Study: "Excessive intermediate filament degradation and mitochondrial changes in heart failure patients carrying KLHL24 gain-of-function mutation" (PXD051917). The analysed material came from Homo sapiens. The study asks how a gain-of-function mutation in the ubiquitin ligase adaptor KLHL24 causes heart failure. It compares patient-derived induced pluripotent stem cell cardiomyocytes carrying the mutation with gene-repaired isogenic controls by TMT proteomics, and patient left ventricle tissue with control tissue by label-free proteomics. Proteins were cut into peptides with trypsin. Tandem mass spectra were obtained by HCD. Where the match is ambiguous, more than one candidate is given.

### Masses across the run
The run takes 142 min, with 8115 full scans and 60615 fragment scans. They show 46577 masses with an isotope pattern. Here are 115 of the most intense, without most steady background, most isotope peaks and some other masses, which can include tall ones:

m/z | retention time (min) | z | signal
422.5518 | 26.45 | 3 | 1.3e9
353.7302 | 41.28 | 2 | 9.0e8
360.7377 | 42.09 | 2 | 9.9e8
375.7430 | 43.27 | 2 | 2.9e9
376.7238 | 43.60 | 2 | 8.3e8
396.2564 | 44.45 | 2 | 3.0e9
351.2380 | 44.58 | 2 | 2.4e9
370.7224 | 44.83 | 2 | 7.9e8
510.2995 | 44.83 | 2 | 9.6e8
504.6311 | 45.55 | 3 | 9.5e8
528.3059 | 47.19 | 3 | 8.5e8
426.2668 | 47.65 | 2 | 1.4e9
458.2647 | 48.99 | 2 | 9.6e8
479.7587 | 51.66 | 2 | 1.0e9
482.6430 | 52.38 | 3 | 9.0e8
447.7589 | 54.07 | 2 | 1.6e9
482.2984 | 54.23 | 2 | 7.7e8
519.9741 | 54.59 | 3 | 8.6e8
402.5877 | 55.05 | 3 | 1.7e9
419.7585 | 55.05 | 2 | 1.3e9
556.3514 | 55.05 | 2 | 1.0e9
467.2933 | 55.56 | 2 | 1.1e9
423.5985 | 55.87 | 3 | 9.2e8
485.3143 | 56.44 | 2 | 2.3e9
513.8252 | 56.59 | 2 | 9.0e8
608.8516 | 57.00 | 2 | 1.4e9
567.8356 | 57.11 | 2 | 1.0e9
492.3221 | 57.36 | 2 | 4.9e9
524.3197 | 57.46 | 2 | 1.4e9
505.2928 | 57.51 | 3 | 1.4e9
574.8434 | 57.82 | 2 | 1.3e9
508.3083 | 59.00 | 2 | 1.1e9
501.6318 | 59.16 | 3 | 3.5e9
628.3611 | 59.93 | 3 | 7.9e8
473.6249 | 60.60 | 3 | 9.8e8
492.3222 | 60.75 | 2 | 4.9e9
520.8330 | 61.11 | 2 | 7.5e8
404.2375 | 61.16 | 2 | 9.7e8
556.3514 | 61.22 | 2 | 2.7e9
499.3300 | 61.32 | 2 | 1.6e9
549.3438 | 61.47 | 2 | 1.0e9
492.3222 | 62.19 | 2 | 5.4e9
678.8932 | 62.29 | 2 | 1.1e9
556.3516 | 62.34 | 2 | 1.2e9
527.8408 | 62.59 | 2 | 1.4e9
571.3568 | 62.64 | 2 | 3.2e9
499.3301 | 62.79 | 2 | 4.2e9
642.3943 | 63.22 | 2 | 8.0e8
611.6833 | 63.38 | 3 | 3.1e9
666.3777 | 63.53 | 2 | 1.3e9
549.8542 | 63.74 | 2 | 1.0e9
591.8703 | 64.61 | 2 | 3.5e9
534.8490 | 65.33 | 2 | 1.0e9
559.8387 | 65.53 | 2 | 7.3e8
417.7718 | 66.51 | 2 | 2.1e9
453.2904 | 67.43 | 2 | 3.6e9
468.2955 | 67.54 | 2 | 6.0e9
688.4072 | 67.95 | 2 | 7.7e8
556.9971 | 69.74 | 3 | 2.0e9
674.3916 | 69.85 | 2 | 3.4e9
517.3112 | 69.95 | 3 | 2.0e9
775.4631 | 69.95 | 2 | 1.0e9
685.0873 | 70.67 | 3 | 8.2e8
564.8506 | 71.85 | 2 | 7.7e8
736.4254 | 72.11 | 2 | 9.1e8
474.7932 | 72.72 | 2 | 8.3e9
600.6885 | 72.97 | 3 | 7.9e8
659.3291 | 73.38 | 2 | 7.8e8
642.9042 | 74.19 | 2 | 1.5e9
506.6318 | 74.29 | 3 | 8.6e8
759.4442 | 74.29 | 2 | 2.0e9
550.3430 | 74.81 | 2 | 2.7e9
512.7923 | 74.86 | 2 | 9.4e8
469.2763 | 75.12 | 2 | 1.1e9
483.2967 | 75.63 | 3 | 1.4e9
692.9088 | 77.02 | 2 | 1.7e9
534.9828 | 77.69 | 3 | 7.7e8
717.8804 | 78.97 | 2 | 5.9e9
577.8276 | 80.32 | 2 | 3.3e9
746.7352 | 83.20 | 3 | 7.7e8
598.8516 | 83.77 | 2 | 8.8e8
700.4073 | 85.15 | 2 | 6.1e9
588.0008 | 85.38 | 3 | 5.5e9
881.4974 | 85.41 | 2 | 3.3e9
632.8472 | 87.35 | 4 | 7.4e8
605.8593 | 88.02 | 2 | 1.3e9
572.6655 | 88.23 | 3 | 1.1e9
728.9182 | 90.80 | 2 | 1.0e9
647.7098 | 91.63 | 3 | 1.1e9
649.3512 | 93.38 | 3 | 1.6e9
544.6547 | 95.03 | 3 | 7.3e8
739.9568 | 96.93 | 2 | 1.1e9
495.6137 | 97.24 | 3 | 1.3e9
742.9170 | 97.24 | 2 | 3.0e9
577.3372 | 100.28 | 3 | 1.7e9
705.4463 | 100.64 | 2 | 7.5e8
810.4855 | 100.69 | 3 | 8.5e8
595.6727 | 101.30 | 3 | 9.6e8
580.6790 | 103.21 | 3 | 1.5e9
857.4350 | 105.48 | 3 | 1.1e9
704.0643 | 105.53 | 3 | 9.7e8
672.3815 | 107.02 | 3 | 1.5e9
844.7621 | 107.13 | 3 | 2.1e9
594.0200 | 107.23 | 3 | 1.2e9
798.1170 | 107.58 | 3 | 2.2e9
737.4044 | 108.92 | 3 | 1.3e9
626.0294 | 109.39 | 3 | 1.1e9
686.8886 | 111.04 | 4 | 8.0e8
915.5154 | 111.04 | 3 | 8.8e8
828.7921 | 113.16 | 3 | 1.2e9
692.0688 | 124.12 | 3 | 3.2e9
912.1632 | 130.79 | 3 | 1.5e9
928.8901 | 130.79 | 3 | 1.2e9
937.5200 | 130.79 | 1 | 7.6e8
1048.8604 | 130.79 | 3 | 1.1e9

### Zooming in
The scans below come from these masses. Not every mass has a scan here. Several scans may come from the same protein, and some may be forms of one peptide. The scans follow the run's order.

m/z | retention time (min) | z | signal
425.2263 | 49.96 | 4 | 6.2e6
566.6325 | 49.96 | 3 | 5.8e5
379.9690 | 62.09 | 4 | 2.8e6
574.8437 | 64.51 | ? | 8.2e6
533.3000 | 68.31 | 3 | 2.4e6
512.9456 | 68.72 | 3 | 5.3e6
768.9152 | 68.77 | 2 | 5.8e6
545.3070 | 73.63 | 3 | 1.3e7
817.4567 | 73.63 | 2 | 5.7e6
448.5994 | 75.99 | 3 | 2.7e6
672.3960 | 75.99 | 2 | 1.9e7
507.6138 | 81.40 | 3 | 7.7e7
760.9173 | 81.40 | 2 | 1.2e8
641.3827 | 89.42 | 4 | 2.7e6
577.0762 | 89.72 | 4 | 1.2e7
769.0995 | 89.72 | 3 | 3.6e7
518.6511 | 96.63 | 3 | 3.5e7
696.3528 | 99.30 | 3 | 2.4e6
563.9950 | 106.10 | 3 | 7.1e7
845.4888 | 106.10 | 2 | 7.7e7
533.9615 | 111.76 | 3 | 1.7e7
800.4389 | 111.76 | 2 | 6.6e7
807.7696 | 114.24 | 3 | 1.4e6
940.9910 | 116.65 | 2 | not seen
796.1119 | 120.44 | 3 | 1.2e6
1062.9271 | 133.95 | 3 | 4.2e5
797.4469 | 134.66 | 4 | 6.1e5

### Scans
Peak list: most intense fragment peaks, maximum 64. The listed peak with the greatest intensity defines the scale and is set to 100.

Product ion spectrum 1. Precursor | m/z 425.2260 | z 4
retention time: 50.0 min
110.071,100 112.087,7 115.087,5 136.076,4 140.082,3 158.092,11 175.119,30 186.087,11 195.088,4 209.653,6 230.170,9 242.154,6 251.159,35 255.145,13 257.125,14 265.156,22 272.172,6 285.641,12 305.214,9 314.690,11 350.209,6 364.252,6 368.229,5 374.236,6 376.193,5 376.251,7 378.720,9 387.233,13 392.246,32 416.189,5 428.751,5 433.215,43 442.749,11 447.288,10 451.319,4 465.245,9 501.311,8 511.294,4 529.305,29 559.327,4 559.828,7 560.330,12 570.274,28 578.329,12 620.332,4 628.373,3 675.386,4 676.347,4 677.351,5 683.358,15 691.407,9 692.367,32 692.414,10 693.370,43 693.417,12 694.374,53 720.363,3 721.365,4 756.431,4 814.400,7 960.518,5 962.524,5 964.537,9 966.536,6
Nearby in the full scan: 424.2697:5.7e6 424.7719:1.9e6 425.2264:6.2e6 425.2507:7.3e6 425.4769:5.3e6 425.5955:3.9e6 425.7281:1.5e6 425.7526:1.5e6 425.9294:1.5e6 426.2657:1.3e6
Annotation:
mz,ion
175.119,y1
376.193,y4
433.215,y5
570.274,y6
285.641,y6 2+
683.358,y7
814.400,y8
392.246,b1
529.305,b2
265.156,b2 2+
628.373,b3
314.690,b3 2+
350.209,b4 2+
756.431,b5
378.720,b5 2+
442.749,b6 2+
158.092,y1-NH3
416.189,y5-NH3
511.294,b2-H2O
364.252,a1
501.311,a2
186.087,internal GQ
195.088,internal HG
257.125,internal AGQ
110.071,immonium H
112.087,immonium R-NH3
305.214,intact tag
Sequence: (tmtpro)-SHVAGQMLHGGGSR - 99%

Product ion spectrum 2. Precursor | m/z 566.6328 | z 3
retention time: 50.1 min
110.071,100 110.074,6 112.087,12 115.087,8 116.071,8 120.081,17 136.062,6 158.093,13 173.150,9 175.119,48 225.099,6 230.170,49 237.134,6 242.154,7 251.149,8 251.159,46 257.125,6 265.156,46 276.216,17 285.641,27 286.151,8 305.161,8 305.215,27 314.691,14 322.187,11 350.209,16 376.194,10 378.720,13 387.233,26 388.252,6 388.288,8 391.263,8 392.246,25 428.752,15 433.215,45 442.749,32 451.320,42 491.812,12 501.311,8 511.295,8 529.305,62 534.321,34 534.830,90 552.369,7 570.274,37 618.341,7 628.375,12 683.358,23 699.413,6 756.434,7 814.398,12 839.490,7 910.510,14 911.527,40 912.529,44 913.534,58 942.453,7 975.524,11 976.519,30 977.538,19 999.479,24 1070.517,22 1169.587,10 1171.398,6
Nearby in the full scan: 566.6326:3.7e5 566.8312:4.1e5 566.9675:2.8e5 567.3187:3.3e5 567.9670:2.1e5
The same neutral mass as scan 1, in a different charge state and at about the same time. Shared peaks include scan 1's b6 2+, y1, y4, y5, y6, y6 2+, y7 and y8.
Annotation:
mz,ion
175.119,y1
376.194,y4
433.215,y5
570.274,y6
285.641,y6 2+
683.358,y7
814.398,y8
942.453,y9
999.479,y10
1070.517,y11
1169.587,y12
392.246,b1
529.305,b2
265.156,b2 2+
628.375,b3
314.691,b3 2+
699.413,b4
350.209,b4 2+
756.434,b5
378.720,b5 2+
442.749,b6 2+
158.093,y1-NH3
511.295,b2-H2O
501.311,a2
237.134,internal HV
251.149,internal LH
257.125,internal AGQ
110.071,immonium H
112.087,immonium R-NH3
305.215,intact tag
Sequence: (tmtpro)-SHVAGQMLHGGGSR - 99%

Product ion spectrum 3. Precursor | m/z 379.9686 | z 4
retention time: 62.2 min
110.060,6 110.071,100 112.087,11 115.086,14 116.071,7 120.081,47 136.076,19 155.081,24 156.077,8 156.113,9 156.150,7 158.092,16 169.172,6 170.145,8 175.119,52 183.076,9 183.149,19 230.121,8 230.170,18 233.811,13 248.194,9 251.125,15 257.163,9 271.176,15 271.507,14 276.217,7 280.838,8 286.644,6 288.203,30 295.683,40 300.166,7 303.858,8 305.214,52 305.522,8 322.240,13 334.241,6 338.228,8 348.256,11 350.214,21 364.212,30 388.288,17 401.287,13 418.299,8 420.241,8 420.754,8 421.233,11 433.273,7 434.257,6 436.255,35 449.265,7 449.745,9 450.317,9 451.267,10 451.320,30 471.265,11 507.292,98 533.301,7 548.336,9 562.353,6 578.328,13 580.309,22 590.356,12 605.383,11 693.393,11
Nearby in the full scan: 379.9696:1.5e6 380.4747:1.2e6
Annotation:
mz,ion
175.119,y1
288.203,y2
451.267,y3
580.309,y4
693.393,y5
434.257,b1
590.356,b2
295.683,b2 2+
364.212,b3 2+
158.092,y1-NH3
271.176,y2-NH3
533.301,y8-H2O 2+
110.071,immonium H
112.087,immonium R-NH3
136.076,immonium Y
305.214,intact tag
Sequence: (tmtpro)-ERHPLEYLR - 99%

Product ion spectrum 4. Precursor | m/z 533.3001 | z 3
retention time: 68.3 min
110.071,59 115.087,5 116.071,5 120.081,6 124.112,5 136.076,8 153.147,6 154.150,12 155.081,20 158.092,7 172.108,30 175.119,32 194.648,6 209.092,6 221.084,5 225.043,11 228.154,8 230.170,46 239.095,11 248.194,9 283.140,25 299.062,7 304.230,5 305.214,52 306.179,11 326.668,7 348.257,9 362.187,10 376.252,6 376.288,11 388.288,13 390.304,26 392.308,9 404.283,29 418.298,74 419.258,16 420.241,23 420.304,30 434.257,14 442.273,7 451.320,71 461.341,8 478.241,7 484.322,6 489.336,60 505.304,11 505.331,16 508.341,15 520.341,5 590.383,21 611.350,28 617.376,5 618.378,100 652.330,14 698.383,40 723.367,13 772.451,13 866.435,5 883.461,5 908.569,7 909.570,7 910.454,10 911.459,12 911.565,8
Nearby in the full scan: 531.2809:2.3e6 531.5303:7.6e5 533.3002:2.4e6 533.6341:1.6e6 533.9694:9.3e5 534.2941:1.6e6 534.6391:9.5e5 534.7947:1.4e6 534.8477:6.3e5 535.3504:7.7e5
Annotation:
mz,ion
451.320,y1
611.350,y2
306.179,y2 2+
698.383,y3
883.461,y5
418.298,b1
489.336,b2
618.378,b3
772.451,b5
866.435,y5-NH3
390.304,a1
461.341,a2
590.383,a3
283.140,internal PGQ
305.214,intact tag
Sequence: (tmtpro)-LAEPGQSC(cam)K(tmtpro) - 99%

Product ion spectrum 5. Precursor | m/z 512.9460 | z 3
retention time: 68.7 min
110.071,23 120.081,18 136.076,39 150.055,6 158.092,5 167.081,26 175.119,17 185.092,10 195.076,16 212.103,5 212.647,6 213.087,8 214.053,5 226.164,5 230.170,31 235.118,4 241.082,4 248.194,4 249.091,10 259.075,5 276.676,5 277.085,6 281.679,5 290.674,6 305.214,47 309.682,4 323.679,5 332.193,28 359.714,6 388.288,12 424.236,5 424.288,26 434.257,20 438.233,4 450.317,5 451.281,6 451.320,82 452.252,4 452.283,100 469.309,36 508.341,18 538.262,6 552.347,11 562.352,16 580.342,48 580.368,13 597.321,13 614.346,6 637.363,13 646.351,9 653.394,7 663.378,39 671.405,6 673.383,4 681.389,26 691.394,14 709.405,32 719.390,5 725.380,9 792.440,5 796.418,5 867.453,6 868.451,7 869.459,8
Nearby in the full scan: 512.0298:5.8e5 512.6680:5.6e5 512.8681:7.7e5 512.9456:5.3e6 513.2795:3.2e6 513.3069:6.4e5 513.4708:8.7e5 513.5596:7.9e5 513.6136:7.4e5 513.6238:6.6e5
Annotation:
mz,ion
451.320,y1
226.164,y1 2+
580.368,y2
709.405,y3
452.283,b1
580.342,b2
681.389,b3
562.352,y2-H2O
281.679,y2-H2O 2+
691.394,y3-H2O
792.440,y4-CH4SO
663.378,b3-H2O
424.288,a1
552.347,a2
653.394,a3
249.091,internal TM(ox)
259.075,internal M(ox)E-H2O
277.085,internal M(ox)E
120.081,immonium F
305.214,intact tag
Sequence: (tmtpro)-FQTM(ox)EEK(tmtpro) - 99%

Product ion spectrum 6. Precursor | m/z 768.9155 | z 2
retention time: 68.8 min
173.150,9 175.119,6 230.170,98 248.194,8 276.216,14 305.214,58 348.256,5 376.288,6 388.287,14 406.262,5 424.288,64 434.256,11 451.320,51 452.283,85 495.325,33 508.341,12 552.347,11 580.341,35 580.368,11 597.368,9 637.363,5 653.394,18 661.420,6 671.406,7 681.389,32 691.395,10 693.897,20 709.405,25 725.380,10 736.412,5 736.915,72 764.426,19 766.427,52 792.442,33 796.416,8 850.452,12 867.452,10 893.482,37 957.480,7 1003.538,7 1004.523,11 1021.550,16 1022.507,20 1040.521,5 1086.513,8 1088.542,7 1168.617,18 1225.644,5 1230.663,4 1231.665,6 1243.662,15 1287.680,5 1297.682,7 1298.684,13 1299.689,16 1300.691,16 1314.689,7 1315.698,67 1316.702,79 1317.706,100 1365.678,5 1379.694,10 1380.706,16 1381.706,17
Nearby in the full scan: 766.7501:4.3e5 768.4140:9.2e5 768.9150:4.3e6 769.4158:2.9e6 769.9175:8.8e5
The same neutral mass as scan 5, in a different charge state and at about the same time. The peaks in common include that scan's b1, b2, b3, y1, y2 and y3.
Annotation:
mz,ion
451.320,y1
580.368,y2
709.405,y3
452.283,b1
580.341,b2
681.389,b3
1086.513,b6
691.395,y3-H2O
792.442,y4-CH4SO
1021.550,y6-CH4SO
764.426,b4-CH4SO
1022.507,b6-CH4SO
424.288,a1
552.347,a2
653.394,a3
736.915,parent-CH4SO 2+
305.214,intact tag
Sequence: (tmtpro)-FQTM(ox)EEK(tmtpro) - 99%

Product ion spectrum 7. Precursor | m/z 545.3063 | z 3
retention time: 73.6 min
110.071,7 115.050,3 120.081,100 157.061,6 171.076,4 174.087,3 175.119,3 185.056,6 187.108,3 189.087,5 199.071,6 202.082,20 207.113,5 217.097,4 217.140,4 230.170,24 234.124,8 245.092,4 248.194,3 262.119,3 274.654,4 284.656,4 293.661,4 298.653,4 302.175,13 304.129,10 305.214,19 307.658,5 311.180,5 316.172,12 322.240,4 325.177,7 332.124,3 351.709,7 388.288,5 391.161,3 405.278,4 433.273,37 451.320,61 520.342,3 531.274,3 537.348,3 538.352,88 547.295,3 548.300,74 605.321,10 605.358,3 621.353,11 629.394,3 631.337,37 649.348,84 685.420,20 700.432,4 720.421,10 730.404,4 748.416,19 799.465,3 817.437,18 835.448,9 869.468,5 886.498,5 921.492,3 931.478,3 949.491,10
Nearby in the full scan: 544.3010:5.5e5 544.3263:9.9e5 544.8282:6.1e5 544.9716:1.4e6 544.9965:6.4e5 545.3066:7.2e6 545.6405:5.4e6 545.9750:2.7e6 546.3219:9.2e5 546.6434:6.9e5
Annotation:
mz,ion
451.320,y1
538.352,y2
685.420,y3
799.465,y4
886.498,y5
433.273,b1
548.300,b2
649.348,b3
748.416,b4
835.448,b5
949.491,b6
520.342,y2-H2O
869.468,y5-NH3
531.274,b2-NH3
631.337,b3-H2O
730.404,b4-H2O
817.437,b5-H2O
931.478,b6-H2O
405.278,a1
621.353,a3
720.421,a4
921.492,a6
174.087,internal SN-CO
187.108,internal VS
202.082,internal SN
234.124,internal NF-CO
262.119,internal NF
120.081,immonium F
305.214,intact tag
Sequence: (tmtpro)-QDTVSNFSK(tmtpro) - 99%

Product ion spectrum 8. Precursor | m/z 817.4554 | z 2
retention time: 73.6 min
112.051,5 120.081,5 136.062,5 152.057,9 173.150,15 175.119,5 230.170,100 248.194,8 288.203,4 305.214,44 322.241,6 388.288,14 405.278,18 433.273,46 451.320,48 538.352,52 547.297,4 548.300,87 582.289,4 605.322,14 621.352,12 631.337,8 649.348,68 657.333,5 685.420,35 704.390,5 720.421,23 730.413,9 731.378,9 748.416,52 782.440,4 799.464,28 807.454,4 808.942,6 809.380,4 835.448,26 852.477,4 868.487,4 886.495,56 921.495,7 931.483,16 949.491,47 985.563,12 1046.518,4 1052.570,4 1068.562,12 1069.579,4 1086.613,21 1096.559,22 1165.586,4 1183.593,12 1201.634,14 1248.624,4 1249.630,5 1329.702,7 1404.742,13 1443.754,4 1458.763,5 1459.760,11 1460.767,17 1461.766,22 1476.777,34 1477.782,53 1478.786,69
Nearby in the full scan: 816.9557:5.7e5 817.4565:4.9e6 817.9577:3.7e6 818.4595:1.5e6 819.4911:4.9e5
Same neutral mass as scan 7, at another charge and at about the same time. The peaks in common include scan 7's b4, b5, b6, y1, y2, y3, y4 and y5.
Annotation:
mz,ion
451.320,y1
538.352,y2
685.420,y3
799.464,y4
886.495,y5
985.563,y6
1086.613,y7
1201.634,y8
433.273,b1
548.300,b2
649.348,b3
748.416,b4
835.448,b5
949.491,b6
1096.559,b7
1183.593,b8
782.440,y4-NH3
868.487,y5-H2O
1069.579,y7-NH3
631.337,b3-H2O
931.483,b6-H2O
1165.586,b8-H2O
405.278,a1
621.352,a3
720.421,a4
807.454,a5
921.495,a6
1068.562,a7
808.942,parent-NH3 2+
120.081,immonium F
305.214,intact tag
Sequence: (tmtpro)-QDTVSNFSK(tmtpro) - 99%

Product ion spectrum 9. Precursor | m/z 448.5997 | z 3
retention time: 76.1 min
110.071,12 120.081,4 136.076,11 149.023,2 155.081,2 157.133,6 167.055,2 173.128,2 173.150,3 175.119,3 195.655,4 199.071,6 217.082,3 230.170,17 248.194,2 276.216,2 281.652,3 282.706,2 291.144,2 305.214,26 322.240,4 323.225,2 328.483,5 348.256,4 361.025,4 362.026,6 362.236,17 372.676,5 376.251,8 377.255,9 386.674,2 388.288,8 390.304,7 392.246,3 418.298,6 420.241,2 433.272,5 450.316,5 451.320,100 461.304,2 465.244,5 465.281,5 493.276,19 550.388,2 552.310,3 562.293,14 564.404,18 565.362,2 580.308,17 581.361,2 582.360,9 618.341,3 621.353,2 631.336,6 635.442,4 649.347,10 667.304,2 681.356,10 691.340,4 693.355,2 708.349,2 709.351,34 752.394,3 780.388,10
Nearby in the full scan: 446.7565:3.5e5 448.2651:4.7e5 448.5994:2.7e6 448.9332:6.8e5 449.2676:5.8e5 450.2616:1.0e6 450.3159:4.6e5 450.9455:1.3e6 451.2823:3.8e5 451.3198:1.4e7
Annotation:
mz,ion
451.320,y1
564.404,y2
282.706,y2 2+
635.442,y3
362.236,b1
493.276,b2
580.308,b3
709.351,b4
780.388,b5
562.293,b3-H2O
691.340,b4-H2O
465.281,a2
552.310,a3
681.356,a4
752.394,a5
199.071,internal SE-H2O
217.082,internal SE
305.214,intact tag
Sequence: (tmtpro)-GMSEALK(tmtpro) - 98%

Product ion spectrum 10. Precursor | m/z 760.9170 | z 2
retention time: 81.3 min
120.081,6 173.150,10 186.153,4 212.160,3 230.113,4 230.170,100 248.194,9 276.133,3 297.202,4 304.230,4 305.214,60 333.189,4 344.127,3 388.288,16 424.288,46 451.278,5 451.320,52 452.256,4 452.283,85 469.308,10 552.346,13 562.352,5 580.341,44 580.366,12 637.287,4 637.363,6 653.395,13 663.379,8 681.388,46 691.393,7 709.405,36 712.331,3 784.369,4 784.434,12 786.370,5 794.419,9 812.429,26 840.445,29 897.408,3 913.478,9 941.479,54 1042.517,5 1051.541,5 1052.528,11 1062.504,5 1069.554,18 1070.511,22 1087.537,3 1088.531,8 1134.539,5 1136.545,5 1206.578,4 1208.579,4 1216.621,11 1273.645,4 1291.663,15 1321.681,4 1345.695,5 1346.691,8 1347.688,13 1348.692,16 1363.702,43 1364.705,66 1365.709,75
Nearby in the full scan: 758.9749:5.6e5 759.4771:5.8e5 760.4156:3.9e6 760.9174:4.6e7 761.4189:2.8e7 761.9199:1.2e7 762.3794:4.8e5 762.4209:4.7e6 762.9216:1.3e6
Against scan 5, this peptide measures about 16.00 Da lighter. Shared peaks include that scan's b1, b2, b3, y1, y2 and y3.
Annotation:
mz,ion
451.320,y1
580.366,y2
709.405,y3
840.445,y4
1069.554,y6
452.283,b1
580.341,b2
681.388,b3
812.429,b4
941.479,b5
1070.511,b6
562.352,y2-H2O
691.393,y3-H2O
1051.541,y6-H2O
1052.528,y6-NH3
663.379,b3-H2O
794.419,b4-H2O
424.288,a1
552.346,a2
653.395,a3
784.434,a4
913.478,a5
1042.517,a6
230.113,internal QT
120.081,immonium F
305.214,intact tag
Sequence: (tmtpro)-FQTMEEK(tmtpro) - 99%

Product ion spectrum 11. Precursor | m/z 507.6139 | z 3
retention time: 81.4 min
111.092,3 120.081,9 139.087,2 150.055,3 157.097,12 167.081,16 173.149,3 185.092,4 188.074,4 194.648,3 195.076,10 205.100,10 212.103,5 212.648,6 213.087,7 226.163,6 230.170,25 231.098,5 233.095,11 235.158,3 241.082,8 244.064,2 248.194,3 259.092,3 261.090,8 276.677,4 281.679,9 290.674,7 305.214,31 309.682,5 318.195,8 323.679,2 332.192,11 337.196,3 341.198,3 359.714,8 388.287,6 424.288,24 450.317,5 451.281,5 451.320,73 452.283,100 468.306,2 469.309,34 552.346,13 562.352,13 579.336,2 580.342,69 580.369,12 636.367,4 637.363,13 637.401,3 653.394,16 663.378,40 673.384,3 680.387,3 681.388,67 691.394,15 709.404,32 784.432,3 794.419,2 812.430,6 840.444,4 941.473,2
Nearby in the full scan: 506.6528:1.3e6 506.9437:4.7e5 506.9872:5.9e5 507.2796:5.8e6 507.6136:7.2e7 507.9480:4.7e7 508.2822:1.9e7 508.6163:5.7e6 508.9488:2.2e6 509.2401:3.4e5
The same neutral mass as scan 10, at another charge and at about the same time. The peaks in common include that scan's b1, b2, b3, b4, b5, y1, y3 and y4.
Annotation:
mz,ion
451.320,y1
226.163,y1 2+
709.404,y3
840.444,y4
452.283,b1
580.342,b2
681.388,b3
812.430,b4
941.473,b5
562.352,y2-H2O
281.679,y2-H2O 2+
691.394,y3-H2O
663.378,b3-H2O
794.419,b4-H2O
424.288,a1
552.346,a2
653.394,a3
784.432,a4
205.100,internal TM-CO
231.098,internal EE-CO
233.095,internal TM
241.082,internal EE-H2O
259.092,internal EE
261.090,internal ME
120.081,immonium F
305.214,intact tag
Sequence: (tmtpro)-FQTMEEK(tmtpro) - 99%

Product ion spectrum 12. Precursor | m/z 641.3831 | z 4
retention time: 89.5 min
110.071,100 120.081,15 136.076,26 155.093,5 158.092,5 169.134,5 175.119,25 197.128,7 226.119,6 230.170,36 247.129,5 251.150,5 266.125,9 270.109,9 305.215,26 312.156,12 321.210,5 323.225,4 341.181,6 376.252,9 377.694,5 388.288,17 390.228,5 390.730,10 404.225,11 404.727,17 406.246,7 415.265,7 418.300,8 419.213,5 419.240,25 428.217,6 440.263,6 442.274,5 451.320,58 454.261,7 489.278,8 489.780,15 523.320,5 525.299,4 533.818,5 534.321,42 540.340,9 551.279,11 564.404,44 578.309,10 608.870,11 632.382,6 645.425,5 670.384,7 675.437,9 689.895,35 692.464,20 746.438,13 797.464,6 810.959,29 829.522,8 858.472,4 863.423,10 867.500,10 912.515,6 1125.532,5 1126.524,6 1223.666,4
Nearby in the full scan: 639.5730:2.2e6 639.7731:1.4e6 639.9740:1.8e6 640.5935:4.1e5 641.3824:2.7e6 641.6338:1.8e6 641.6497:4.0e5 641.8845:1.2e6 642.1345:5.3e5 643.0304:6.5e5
Annotation:
mz,ion
451.320,y1
564.404,y2
692.464,y3
829.522,y4
415.265,y4 2+
376.252,b1
578.309,b3
534.321,b5 2+
632.382,b7 2+
689.895,b8 2+
746.438,b9 2+
810.959,b10 2+
867.500,b11 2+
675.437,y3-NH3
169.134,internal PV-CO
197.128,internal PV
251.150,internal LH
266.125,internal HQ
312.156,internal PVD
110.071,immonium H
305.215,intact tag
Sequence: (tmtpro)-ASDGK(tmtpro)PVDIELHQLK(tmtpro) - 99%

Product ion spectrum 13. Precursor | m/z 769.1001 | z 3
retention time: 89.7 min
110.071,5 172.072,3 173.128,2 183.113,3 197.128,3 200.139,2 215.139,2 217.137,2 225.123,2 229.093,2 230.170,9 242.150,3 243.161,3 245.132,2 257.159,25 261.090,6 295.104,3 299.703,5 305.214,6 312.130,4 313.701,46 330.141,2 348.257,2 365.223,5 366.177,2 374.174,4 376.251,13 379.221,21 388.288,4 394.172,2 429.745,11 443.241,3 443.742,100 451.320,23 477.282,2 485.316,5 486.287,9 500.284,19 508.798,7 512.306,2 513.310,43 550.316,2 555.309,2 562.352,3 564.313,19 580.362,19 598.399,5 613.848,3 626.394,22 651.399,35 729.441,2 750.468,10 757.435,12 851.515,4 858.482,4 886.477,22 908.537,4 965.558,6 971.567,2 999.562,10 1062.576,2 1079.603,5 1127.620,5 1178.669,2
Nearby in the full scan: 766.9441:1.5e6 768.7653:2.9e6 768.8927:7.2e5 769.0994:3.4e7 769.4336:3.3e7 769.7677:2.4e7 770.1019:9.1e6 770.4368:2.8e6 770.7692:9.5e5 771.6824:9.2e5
Annotation:
mz,ion
451.320,y1
580.362,y2
651.399,y3
750.468,y4
851.515,y5
908.537,y6
965.558,y7
1079.603,y8
1178.669,y9
376.251,b1
513.310,b2
257.159,b2 2+
626.394,b3
313.701,b3 2+
757.435,b4
379.221,b4 2+
886.477,b5
443.742,b5 2+
999.562,b6
500.284,b6 2+
1127.620,b7
564.313,b7 2+
613.848,b8 2+
562.352,y2-H2O
1062.576,y8-NH3
555.309,b7-H2O 2+
348.257,a1
485.316,a2
598.399,a3
729.441,a4
858.482,a5
971.567,a6
172.072,internal NG
217.137,internal LM-CO
229.093,internal NGG
242.150,internal IQ
245.132,internal LM
261.090,internal ME
330.141,internal NGGT
374.174,internal LME
110.071,immonium H
305.214,intact tag
Sequence: (tmtpro)-AHLMEIQVNGGTVAEK(tmtpro) - 99%

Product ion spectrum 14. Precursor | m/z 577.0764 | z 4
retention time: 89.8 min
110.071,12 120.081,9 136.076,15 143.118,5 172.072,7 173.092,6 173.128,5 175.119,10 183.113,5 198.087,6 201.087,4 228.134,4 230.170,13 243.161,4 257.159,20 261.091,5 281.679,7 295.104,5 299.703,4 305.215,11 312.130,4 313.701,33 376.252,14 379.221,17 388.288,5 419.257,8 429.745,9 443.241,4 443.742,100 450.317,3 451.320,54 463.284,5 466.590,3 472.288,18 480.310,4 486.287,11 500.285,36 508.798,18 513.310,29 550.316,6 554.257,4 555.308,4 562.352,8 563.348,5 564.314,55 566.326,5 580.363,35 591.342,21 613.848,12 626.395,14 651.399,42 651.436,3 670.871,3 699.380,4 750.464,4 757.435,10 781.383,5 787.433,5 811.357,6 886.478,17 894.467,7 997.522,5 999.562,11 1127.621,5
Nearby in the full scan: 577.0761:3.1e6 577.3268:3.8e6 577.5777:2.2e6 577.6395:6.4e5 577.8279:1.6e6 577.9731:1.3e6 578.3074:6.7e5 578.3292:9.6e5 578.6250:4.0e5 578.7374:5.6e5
Same neutral mass as scan 13, in a different charge state and at about the same time. Recurring here: that scan's b6 2+, b7, b7 2+, b8 2+, y1, y2, y3 and y4.
Annotation:
mz,ion
451.320,y1
580.363,y2
651.399,y3
750.464,y4
376.252,b1
513.310,b2
257.159,b2 2+
626.395,b3
313.701,b3 2+
757.435,b4
379.221,b4 2+
886.478,b5
443.742,b5 2+
999.562,b6
500.285,b6 2+
1127.621,b7
564.314,b7 2+
613.848,b8 2+
670.871,b9 2+
699.380,b10 2+
562.352,y2-H2O
281.679,y2-H2O 2+
555.308,b7-H2O 2+
172.072,internal NG
173.092,internal AE-CO
201.087,internal AE
228.134,internal QV
261.091,internal ME
110.071,immonium H
305.215,intact tag
Sequence: (tmtpro)-AHLMEIQVNGGTVAEK(tmtpro) - 99%

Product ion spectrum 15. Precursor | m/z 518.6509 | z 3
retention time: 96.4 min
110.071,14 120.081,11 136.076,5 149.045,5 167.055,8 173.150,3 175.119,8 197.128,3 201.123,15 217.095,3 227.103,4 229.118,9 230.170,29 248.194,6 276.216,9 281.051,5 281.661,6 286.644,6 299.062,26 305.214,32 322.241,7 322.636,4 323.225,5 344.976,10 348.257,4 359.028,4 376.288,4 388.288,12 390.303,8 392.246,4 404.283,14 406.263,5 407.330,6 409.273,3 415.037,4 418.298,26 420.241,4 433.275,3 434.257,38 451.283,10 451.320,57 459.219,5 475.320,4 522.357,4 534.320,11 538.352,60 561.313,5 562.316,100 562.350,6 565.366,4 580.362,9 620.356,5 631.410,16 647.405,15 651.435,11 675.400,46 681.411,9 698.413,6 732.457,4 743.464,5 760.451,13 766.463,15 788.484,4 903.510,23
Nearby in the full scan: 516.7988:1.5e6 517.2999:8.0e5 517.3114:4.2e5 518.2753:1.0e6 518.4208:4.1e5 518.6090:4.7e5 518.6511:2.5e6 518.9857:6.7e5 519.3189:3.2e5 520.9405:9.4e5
Annotation:
mz,ion
451.320,y1
538.352,y2
651.435,y3
766.463,y4
434.257,b1
562.316,b2
675.400,b3
788.484,b4
903.510,b5
406.263,a1
534.320,a2
647.405,a3
201.123,internal LS
229.118,internal LD
305.214,intact tag
Sequence: (tmtpro)-EQILDLSK(tmtpro) - 99%

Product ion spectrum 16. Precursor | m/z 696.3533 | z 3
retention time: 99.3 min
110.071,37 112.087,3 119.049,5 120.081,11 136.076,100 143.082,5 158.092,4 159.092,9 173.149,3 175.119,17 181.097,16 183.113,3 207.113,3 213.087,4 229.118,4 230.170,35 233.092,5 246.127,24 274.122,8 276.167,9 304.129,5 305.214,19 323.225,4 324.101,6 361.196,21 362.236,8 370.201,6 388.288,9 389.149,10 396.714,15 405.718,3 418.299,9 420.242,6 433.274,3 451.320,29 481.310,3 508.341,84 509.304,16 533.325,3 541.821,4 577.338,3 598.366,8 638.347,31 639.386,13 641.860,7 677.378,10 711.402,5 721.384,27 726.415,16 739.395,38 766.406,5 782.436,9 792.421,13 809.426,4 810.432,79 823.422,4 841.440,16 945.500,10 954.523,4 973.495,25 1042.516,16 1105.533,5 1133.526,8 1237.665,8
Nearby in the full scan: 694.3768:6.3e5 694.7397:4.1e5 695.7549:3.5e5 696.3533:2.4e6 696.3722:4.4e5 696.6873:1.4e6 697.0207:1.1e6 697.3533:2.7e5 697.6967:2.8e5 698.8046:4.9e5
Annotation:
mz,ion
451.320,y1
508.341,y2
639.386,y3
726.415,y4
841.440,y5
954.523,y6
362.236,b1
509.304,b2
638.347,b3
739.395,b4
810.432,b5
973.495,b6
1133.526,b7
721.384,b4-H2O
792.421,b5-H2O
481.310,a2
711.402,a4
782.436,a5
945.500,a6
1105.533,a7
229.118,internal ID
246.127,internal C(cam)I-CO
274.122,internal C(cam)I
324.101,internal YC(cam)
389.149,internal C(cam)ID
120.081,immonium F
136.076,immonium Y
305.214,intact tag
Sequence: (tmtpro)-GFETAYC(cam)IDSMGK(tmtpro) - 99%

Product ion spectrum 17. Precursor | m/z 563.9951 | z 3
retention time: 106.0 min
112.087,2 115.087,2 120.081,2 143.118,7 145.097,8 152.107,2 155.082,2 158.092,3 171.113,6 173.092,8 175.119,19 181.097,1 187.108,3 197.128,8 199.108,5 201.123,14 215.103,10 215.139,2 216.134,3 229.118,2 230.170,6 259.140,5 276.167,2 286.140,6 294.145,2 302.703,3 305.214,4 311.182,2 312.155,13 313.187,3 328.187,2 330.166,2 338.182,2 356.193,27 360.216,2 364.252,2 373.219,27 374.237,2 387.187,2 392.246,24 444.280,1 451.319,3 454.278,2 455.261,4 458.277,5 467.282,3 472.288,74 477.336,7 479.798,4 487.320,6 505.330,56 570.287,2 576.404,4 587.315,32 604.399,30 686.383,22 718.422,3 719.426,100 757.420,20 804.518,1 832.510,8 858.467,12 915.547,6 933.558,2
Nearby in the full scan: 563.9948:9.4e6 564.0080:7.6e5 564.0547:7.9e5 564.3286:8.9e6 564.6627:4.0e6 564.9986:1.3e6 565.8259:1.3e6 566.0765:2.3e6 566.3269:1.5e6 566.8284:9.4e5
Annotation:
mz,ion
175.119,y1
276.167,y2
373.219,y3
472.288,y4
587.315,y5
686.383,y6
757.420,y7
858.467,y8
392.246,b1
505.330,b2
604.399,b3
719.426,b4
832.510,b5
933.558,b6
158.092,y1-NH3
259.140,y2-NH3
356.193,y3-NH3
454.278,y4-H2O
455.261,y4-NH3
570.287,y5-NH3
487.320,b2-H2O
915.547,b6-H2O
364.252,a1
477.336,a2
576.404,a3
804.518,a5
143.118,internal AV-CO
145.097,internal TA-CO
155.082,internal TA-H2O
171.113,internal AV
173.092,internal TA
181.097,internal PT-H2O
187.108,internal VD-CO
197.128,internal VP
199.108,internal PT
201.123,internal DL-CO
215.103,internal VD
215.139,internal LT
229.118,internal DL
286.140,internal AVD
312.155,internal DVP
328.187,internal LVD
330.166,internal DLT
387.187,internal TAVD
112.087,immonium R-NH3
305.214,intact tag
Sequence: (tmtpro)-SLVDLTAVDVPTR - 99%

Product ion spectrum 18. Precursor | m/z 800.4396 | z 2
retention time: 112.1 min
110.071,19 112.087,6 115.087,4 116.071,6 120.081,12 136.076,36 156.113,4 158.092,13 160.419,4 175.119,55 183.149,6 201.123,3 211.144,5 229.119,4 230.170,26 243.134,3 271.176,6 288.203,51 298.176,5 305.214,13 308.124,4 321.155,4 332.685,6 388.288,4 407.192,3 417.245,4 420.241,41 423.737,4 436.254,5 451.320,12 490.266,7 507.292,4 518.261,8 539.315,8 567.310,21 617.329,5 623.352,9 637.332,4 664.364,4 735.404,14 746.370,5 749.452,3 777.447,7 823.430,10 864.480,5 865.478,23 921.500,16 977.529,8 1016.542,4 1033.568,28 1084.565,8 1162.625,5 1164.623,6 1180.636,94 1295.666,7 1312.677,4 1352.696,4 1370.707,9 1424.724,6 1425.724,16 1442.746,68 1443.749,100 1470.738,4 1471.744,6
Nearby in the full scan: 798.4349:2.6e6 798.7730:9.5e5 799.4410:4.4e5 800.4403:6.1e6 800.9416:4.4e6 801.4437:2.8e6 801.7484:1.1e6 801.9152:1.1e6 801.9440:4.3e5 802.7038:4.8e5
Annotation:
mz,ion
175.119,y1
288.203,y2
417.245,y3
823.430,y7
1033.568,y9
1180.636,y10
420.241,b1
567.310,b2
664.364,b3
777.447,b4
864.480,b5
921.500,b6
1084.565,b7
1312.677,b9
158.092,y1-NH3
271.176,y2-NH3
1016.542,y9-NH3
1162.625,y10-H2O
539.315,a2
749.452,a4
183.149,internal PL-CO
201.123,internal LS
211.144,internal PL
229.119,internal VE
243.134,internal EL
298.176,internal PLS
308.124,internal SGY
407.192,internal SGYV
518.261,internal PLSGY
617.329,internal PLSGYV
112.087,immonium R-NH3
120.081,immonium F
136.076,immonium Y
305.214,intact tag
Sequence: (tmtpro)-DFPLSGYVELR - 99%

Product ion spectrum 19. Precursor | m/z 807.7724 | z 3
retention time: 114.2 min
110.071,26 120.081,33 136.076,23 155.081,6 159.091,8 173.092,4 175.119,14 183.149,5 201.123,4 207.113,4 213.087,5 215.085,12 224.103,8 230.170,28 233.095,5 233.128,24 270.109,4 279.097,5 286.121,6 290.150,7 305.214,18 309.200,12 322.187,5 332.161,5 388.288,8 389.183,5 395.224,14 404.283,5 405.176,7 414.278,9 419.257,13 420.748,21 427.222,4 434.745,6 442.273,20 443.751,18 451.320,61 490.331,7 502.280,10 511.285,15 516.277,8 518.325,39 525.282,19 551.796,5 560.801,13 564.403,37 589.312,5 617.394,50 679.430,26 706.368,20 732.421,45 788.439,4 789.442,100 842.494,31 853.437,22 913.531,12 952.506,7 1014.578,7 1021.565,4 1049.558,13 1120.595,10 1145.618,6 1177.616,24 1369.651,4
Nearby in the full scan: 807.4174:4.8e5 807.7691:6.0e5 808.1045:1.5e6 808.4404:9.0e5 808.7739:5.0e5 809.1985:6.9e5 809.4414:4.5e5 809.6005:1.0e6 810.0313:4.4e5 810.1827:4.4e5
Annotation:
mz,ion
451.320,y1
564.403,y2
679.430,y3
842.494,y4
913.531,y5
1014.578,y6
1145.618,y7
419.257,b1
518.325,b2
617.394,b3
732.421,b4
789.442,b5
1049.558,b7
1120.595,b8
1177.616,b9
490.331,a2
1021.565,a7
155.081,internal GP
173.092,internal TA
215.085,internal MT-H2O
233.095,internal MT
270.109,internal DGP
279.097,internal YD
332.161,internal PYA
389.183,internal GPYA
136.076,immonium Y
305.214,intact tag
Sequence: (tmtpro)-NVVDGPYAGVMTAYDLK(tmtpro) - 99%

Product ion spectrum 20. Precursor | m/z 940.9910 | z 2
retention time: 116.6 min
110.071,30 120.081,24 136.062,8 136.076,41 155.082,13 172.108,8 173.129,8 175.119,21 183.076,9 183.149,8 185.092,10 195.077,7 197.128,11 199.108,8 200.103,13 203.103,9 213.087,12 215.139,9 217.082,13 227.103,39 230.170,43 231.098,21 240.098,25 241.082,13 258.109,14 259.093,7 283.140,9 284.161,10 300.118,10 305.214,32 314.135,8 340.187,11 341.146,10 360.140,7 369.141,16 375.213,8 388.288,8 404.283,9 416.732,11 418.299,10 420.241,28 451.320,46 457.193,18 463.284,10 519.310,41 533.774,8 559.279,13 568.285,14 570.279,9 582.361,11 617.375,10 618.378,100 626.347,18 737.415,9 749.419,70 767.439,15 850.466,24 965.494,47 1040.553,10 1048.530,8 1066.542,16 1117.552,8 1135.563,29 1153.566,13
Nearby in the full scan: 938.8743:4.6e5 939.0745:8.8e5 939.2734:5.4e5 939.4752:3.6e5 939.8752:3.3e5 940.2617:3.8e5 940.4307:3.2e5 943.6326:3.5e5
Annotation:
mz,ion
451.320,y1
582.361,y2
767.439,y4
1040.553,y6
231.098,b2
457.193,b4
570.279,b5
213.087,b2-H2O
203.103,a2
305.214,intact tag
Sequence: (ac)-TSPEIASLSWGQMK(tmtpro) - 90%

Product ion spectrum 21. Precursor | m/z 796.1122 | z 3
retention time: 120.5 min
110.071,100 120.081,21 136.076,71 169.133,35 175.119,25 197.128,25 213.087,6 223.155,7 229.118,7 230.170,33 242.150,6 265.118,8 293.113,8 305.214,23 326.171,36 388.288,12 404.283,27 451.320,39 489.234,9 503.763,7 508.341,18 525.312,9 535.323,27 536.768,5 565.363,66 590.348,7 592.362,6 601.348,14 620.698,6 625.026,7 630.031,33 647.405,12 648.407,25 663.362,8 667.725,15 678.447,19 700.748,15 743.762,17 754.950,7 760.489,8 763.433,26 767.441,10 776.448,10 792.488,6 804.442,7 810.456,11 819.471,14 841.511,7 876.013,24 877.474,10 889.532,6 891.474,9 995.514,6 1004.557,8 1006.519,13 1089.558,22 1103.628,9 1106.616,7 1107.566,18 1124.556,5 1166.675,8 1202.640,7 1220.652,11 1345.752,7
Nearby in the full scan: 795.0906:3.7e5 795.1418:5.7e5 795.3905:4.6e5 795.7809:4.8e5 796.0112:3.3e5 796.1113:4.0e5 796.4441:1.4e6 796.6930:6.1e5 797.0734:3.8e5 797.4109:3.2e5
Annotation:
mz,ion
451.320,y1
508.341,y2
565.363,y3
678.447,y4
841.511,y5
1166.675,y8
404.283,b1
535.323,b2
648.407,b3
763.433,b4
877.474,b5
1006.519,b6
1107.566,b7
1220.652,b8
1089.558,b7-H2O
1202.640,b8-H2O
326.171,internal PVE
489.234,internal PVEY
136.076,immonium Y
305.214,intact tag
Sequence: (tmtpro)-VMIDNETLPVEYLGGK(tmtpro) - 99%

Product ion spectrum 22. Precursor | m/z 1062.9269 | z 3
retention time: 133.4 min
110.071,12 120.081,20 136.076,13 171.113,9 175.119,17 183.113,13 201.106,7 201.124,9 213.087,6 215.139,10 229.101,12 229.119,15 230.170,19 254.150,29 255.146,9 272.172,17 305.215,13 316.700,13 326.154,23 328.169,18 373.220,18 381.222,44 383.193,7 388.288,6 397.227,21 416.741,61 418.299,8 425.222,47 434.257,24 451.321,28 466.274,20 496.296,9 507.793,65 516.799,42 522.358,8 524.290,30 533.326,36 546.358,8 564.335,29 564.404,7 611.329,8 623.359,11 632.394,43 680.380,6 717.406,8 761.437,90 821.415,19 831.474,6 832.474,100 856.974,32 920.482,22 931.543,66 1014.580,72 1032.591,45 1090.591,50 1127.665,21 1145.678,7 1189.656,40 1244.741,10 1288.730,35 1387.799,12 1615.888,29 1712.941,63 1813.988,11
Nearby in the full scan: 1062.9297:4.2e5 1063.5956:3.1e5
Annotation:
mz,ion
175.119,y1
272.172,y2
373.220,y3
821.415,y7
920.482,y8
1090.591,y10
1189.656,y11
1288.730,y12
1387.799,y13
1615.888,y15
1712.941,y16
856.974,y16 2+
1813.988,y17
434.257,b1
533.326,b2
632.394,b3
761.437,b4
832.474,b5
931.543,b6
1032.591,b7
1145.678,b8
1244.741,b9
255.146,y2-NH3
1014.580,b7-H2O
1127.665,b8-H2O
171.113,internal AV
183.113,internal VT-H2O
201.106,internal PM-CO
201.124,internal VT
215.139,internal TI
229.101,internal PM
229.119,internal VE
326.154,internal PPM
328.169,internal PMV
425.222,internal PPMV
524.290,internal PPMVV
623.359,internal PPMVVV
136.076,immonium Y
305.215,intact tag
Sequence: (tmtpro)-EVVEAVTIVETPPMVVVGIVGYVETPR - 99%

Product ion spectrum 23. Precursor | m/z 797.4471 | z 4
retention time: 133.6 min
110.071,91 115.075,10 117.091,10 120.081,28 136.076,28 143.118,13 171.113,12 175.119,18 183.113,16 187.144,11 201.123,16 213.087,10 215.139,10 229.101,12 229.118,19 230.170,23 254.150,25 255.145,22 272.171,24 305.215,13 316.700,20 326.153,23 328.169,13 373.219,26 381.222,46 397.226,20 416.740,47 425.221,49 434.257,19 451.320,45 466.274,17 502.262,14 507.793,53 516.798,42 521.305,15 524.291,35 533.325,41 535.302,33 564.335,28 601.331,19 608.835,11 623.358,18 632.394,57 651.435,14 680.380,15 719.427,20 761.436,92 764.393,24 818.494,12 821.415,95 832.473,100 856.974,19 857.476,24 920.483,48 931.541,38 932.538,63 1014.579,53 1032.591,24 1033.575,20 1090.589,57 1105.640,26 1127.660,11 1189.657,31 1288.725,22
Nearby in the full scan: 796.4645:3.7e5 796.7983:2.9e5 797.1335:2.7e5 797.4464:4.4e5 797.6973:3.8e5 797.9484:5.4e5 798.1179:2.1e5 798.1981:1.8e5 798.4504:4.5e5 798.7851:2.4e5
The same neutral mass as scan 22, at another charge and at about the same time. Recurring here: that scan's y2, y3, y7, y8, y10, y11, y12 and y16 2+.
Annotation:
mz,ion
175.119,y1
272.171,y2
373.219,y3
502.262,y4
601.331,y5
764.393,y6
821.415,y7
920.483,y8
1033.575,y9
1090.589,y10
1189.657,y11
1288.725,y12
856.974,y16 2+
434.257,b1
533.325,b2
632.394,b3
761.436,b4
832.473,b5
931.541,b6
1032.591,b7
255.145,y2-NH3
1014.579,b7-H2O
1127.660,b8-H2O
143.118,internal AV-CO
171.113,internal AV
183.113,internal VT-H2O
187.144,internal TI-CO
201.123,internal VT
215.139,internal TI
229.101,internal PM
229.118,internal VE
326.153,internal PPM
328.169,internal PMV
425.221,internal PPMV
524.291,internal PPMVV
623.358,internal PPMVVV
136.076,immonium Y
305.215,intact tag
857.476,y16 2+ iso1
Sequence: (tmtpro)-EVVEAVTIVETPPMVVVGIVGYVETPR - 99%
Further peaks fit a co-eluting peptide: (tmtpro)-VSLDVNHFAPDELTVK(tmtpro) [z=3] - y1 451.320, y3 651.435, b4 719.427, b5 818.494, b6 932.538, y7 1105.640

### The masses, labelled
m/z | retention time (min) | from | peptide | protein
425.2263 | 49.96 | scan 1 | (tmtpro)-SHVAGQMLHGGGSR | CRAT
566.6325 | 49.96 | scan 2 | (tmtpro)-SHVAGQMLHGGGSR | CRAT
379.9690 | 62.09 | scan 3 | (tmtpro)-ERHPLEYLR | NARS2
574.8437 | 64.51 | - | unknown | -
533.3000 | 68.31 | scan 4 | (tmtpro)-LAEPGQSC(cam)K(tmtpro) | MGAT5
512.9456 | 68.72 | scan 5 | (tmtpro)-FQTM(ox)EEK(tmtpro) | RPL3
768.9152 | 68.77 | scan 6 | (tmtpro)-FQTM(ox)EEK(tmtpro) | RPL3
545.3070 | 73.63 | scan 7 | (tmtpro)-QDTVSNFSK(tmtpro) | CRAT
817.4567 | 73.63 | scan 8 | (tmtpro)-QDTVSNFSK(tmtpro) | CRAT
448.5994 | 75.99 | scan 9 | (tmtpro)-GMSEALK(tmtpro) | AAMDC
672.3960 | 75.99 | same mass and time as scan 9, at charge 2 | (tmtpro)-GMSEALK(tmtpro) | AAMDC
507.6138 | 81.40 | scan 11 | (tmtpro)-FQTMEEK(tmtpro) | RPL3
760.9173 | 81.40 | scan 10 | (tmtpro)-FQTMEEK(tmtpro) | RPL3
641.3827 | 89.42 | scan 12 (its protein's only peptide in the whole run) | (tmtpro)-ASDGK(tmtpro)PVDIELHQLK(tmtpro) | COL19A1 (rests on one peptide)
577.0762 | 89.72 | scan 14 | (tmtpro)-AHLMEIQVNGGTVAEK(tmtpro) | RPL3
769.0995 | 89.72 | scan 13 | (tmtpro)-AHLMEIQVNGGTVAEK(tmtpro) | RPL3
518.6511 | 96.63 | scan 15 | (tmtpro)-EQILDLSK(tmtpro) | MGAT5 (or a close relative)
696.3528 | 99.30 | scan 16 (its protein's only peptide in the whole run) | (tmtpro)-GFETAYC(cam)IDSMGK(tmtpro) | GALNT7 (rests on one peptide)
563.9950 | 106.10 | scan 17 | (tmtpro)-SLVDLTAVDVPTR | NDUFS3
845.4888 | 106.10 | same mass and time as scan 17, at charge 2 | (tmtpro)-SLVDLTAVDVPTR | NDUFS3
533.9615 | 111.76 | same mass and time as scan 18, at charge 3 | (tmtpro)-DFPLSGYVELR | NDUFS3
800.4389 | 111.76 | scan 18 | (tmtpro)-DFPLSGYVELR | NDUFS3
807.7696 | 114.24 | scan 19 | (tmtpro)-NVVDGPYAGVMTAYDLK(tmtpro) | MGAT5
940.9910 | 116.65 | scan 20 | (ac)-TSPEIASLSWGQMK(tmtpro) | AAMDC
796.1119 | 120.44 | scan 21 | (tmtpro)-VMIDNETLPVEYLGGK(tmtpro) | CRAT
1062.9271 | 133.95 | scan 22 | (tmtpro)-EVVEAVTIVETPPMVVVGIVGYVETPR | RPL3
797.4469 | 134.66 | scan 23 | (tmtpro)-EVVEAVTIVETPPMVVVGIVGYVETPR | RPL3

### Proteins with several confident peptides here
- Scans 1, 2, 7, 8 and 21: 3 peptides of Carnitine O-acetyltransferase (CRAT, P43155). These scans cover residues 151-166, 187-195 and 302-315 of its 626 residues.
- Scans 4, 15 and 19: 3 peptides of Alpha-1,6-mannosylglycoprotein 6-beta-N-acetylglucosaminyltransferase A (MGAT5, Q09328). These scans cover residues 48-55, 67-83 and 642-650 of its 741 residues. 1 of the peptides could also come from a close relative.
- Scans 5, 6, 10, 11, 13, 14, 22 and 23: 3 peptides of Large ribosomal subunit protein uL3 (RPL3, P39023). These scans cover residues 71-97, 178-193 and 379-385 of its 403 residues.
- Scans 9 and 20: 2 peptides of Mth938 domain-containing protein (AAMDC, Q9H7C9). These scans cover residues 2-15 and 70-76 of its 122 residues.
- Scans 17 and 18: 2 peptides of NADH dehydrogenase [ubiquinone] iron-sulfur protein 3, mitochondrial (NDUFS3, O75489). These scans cover residues 110-122 and 201-211 of its 264 residues.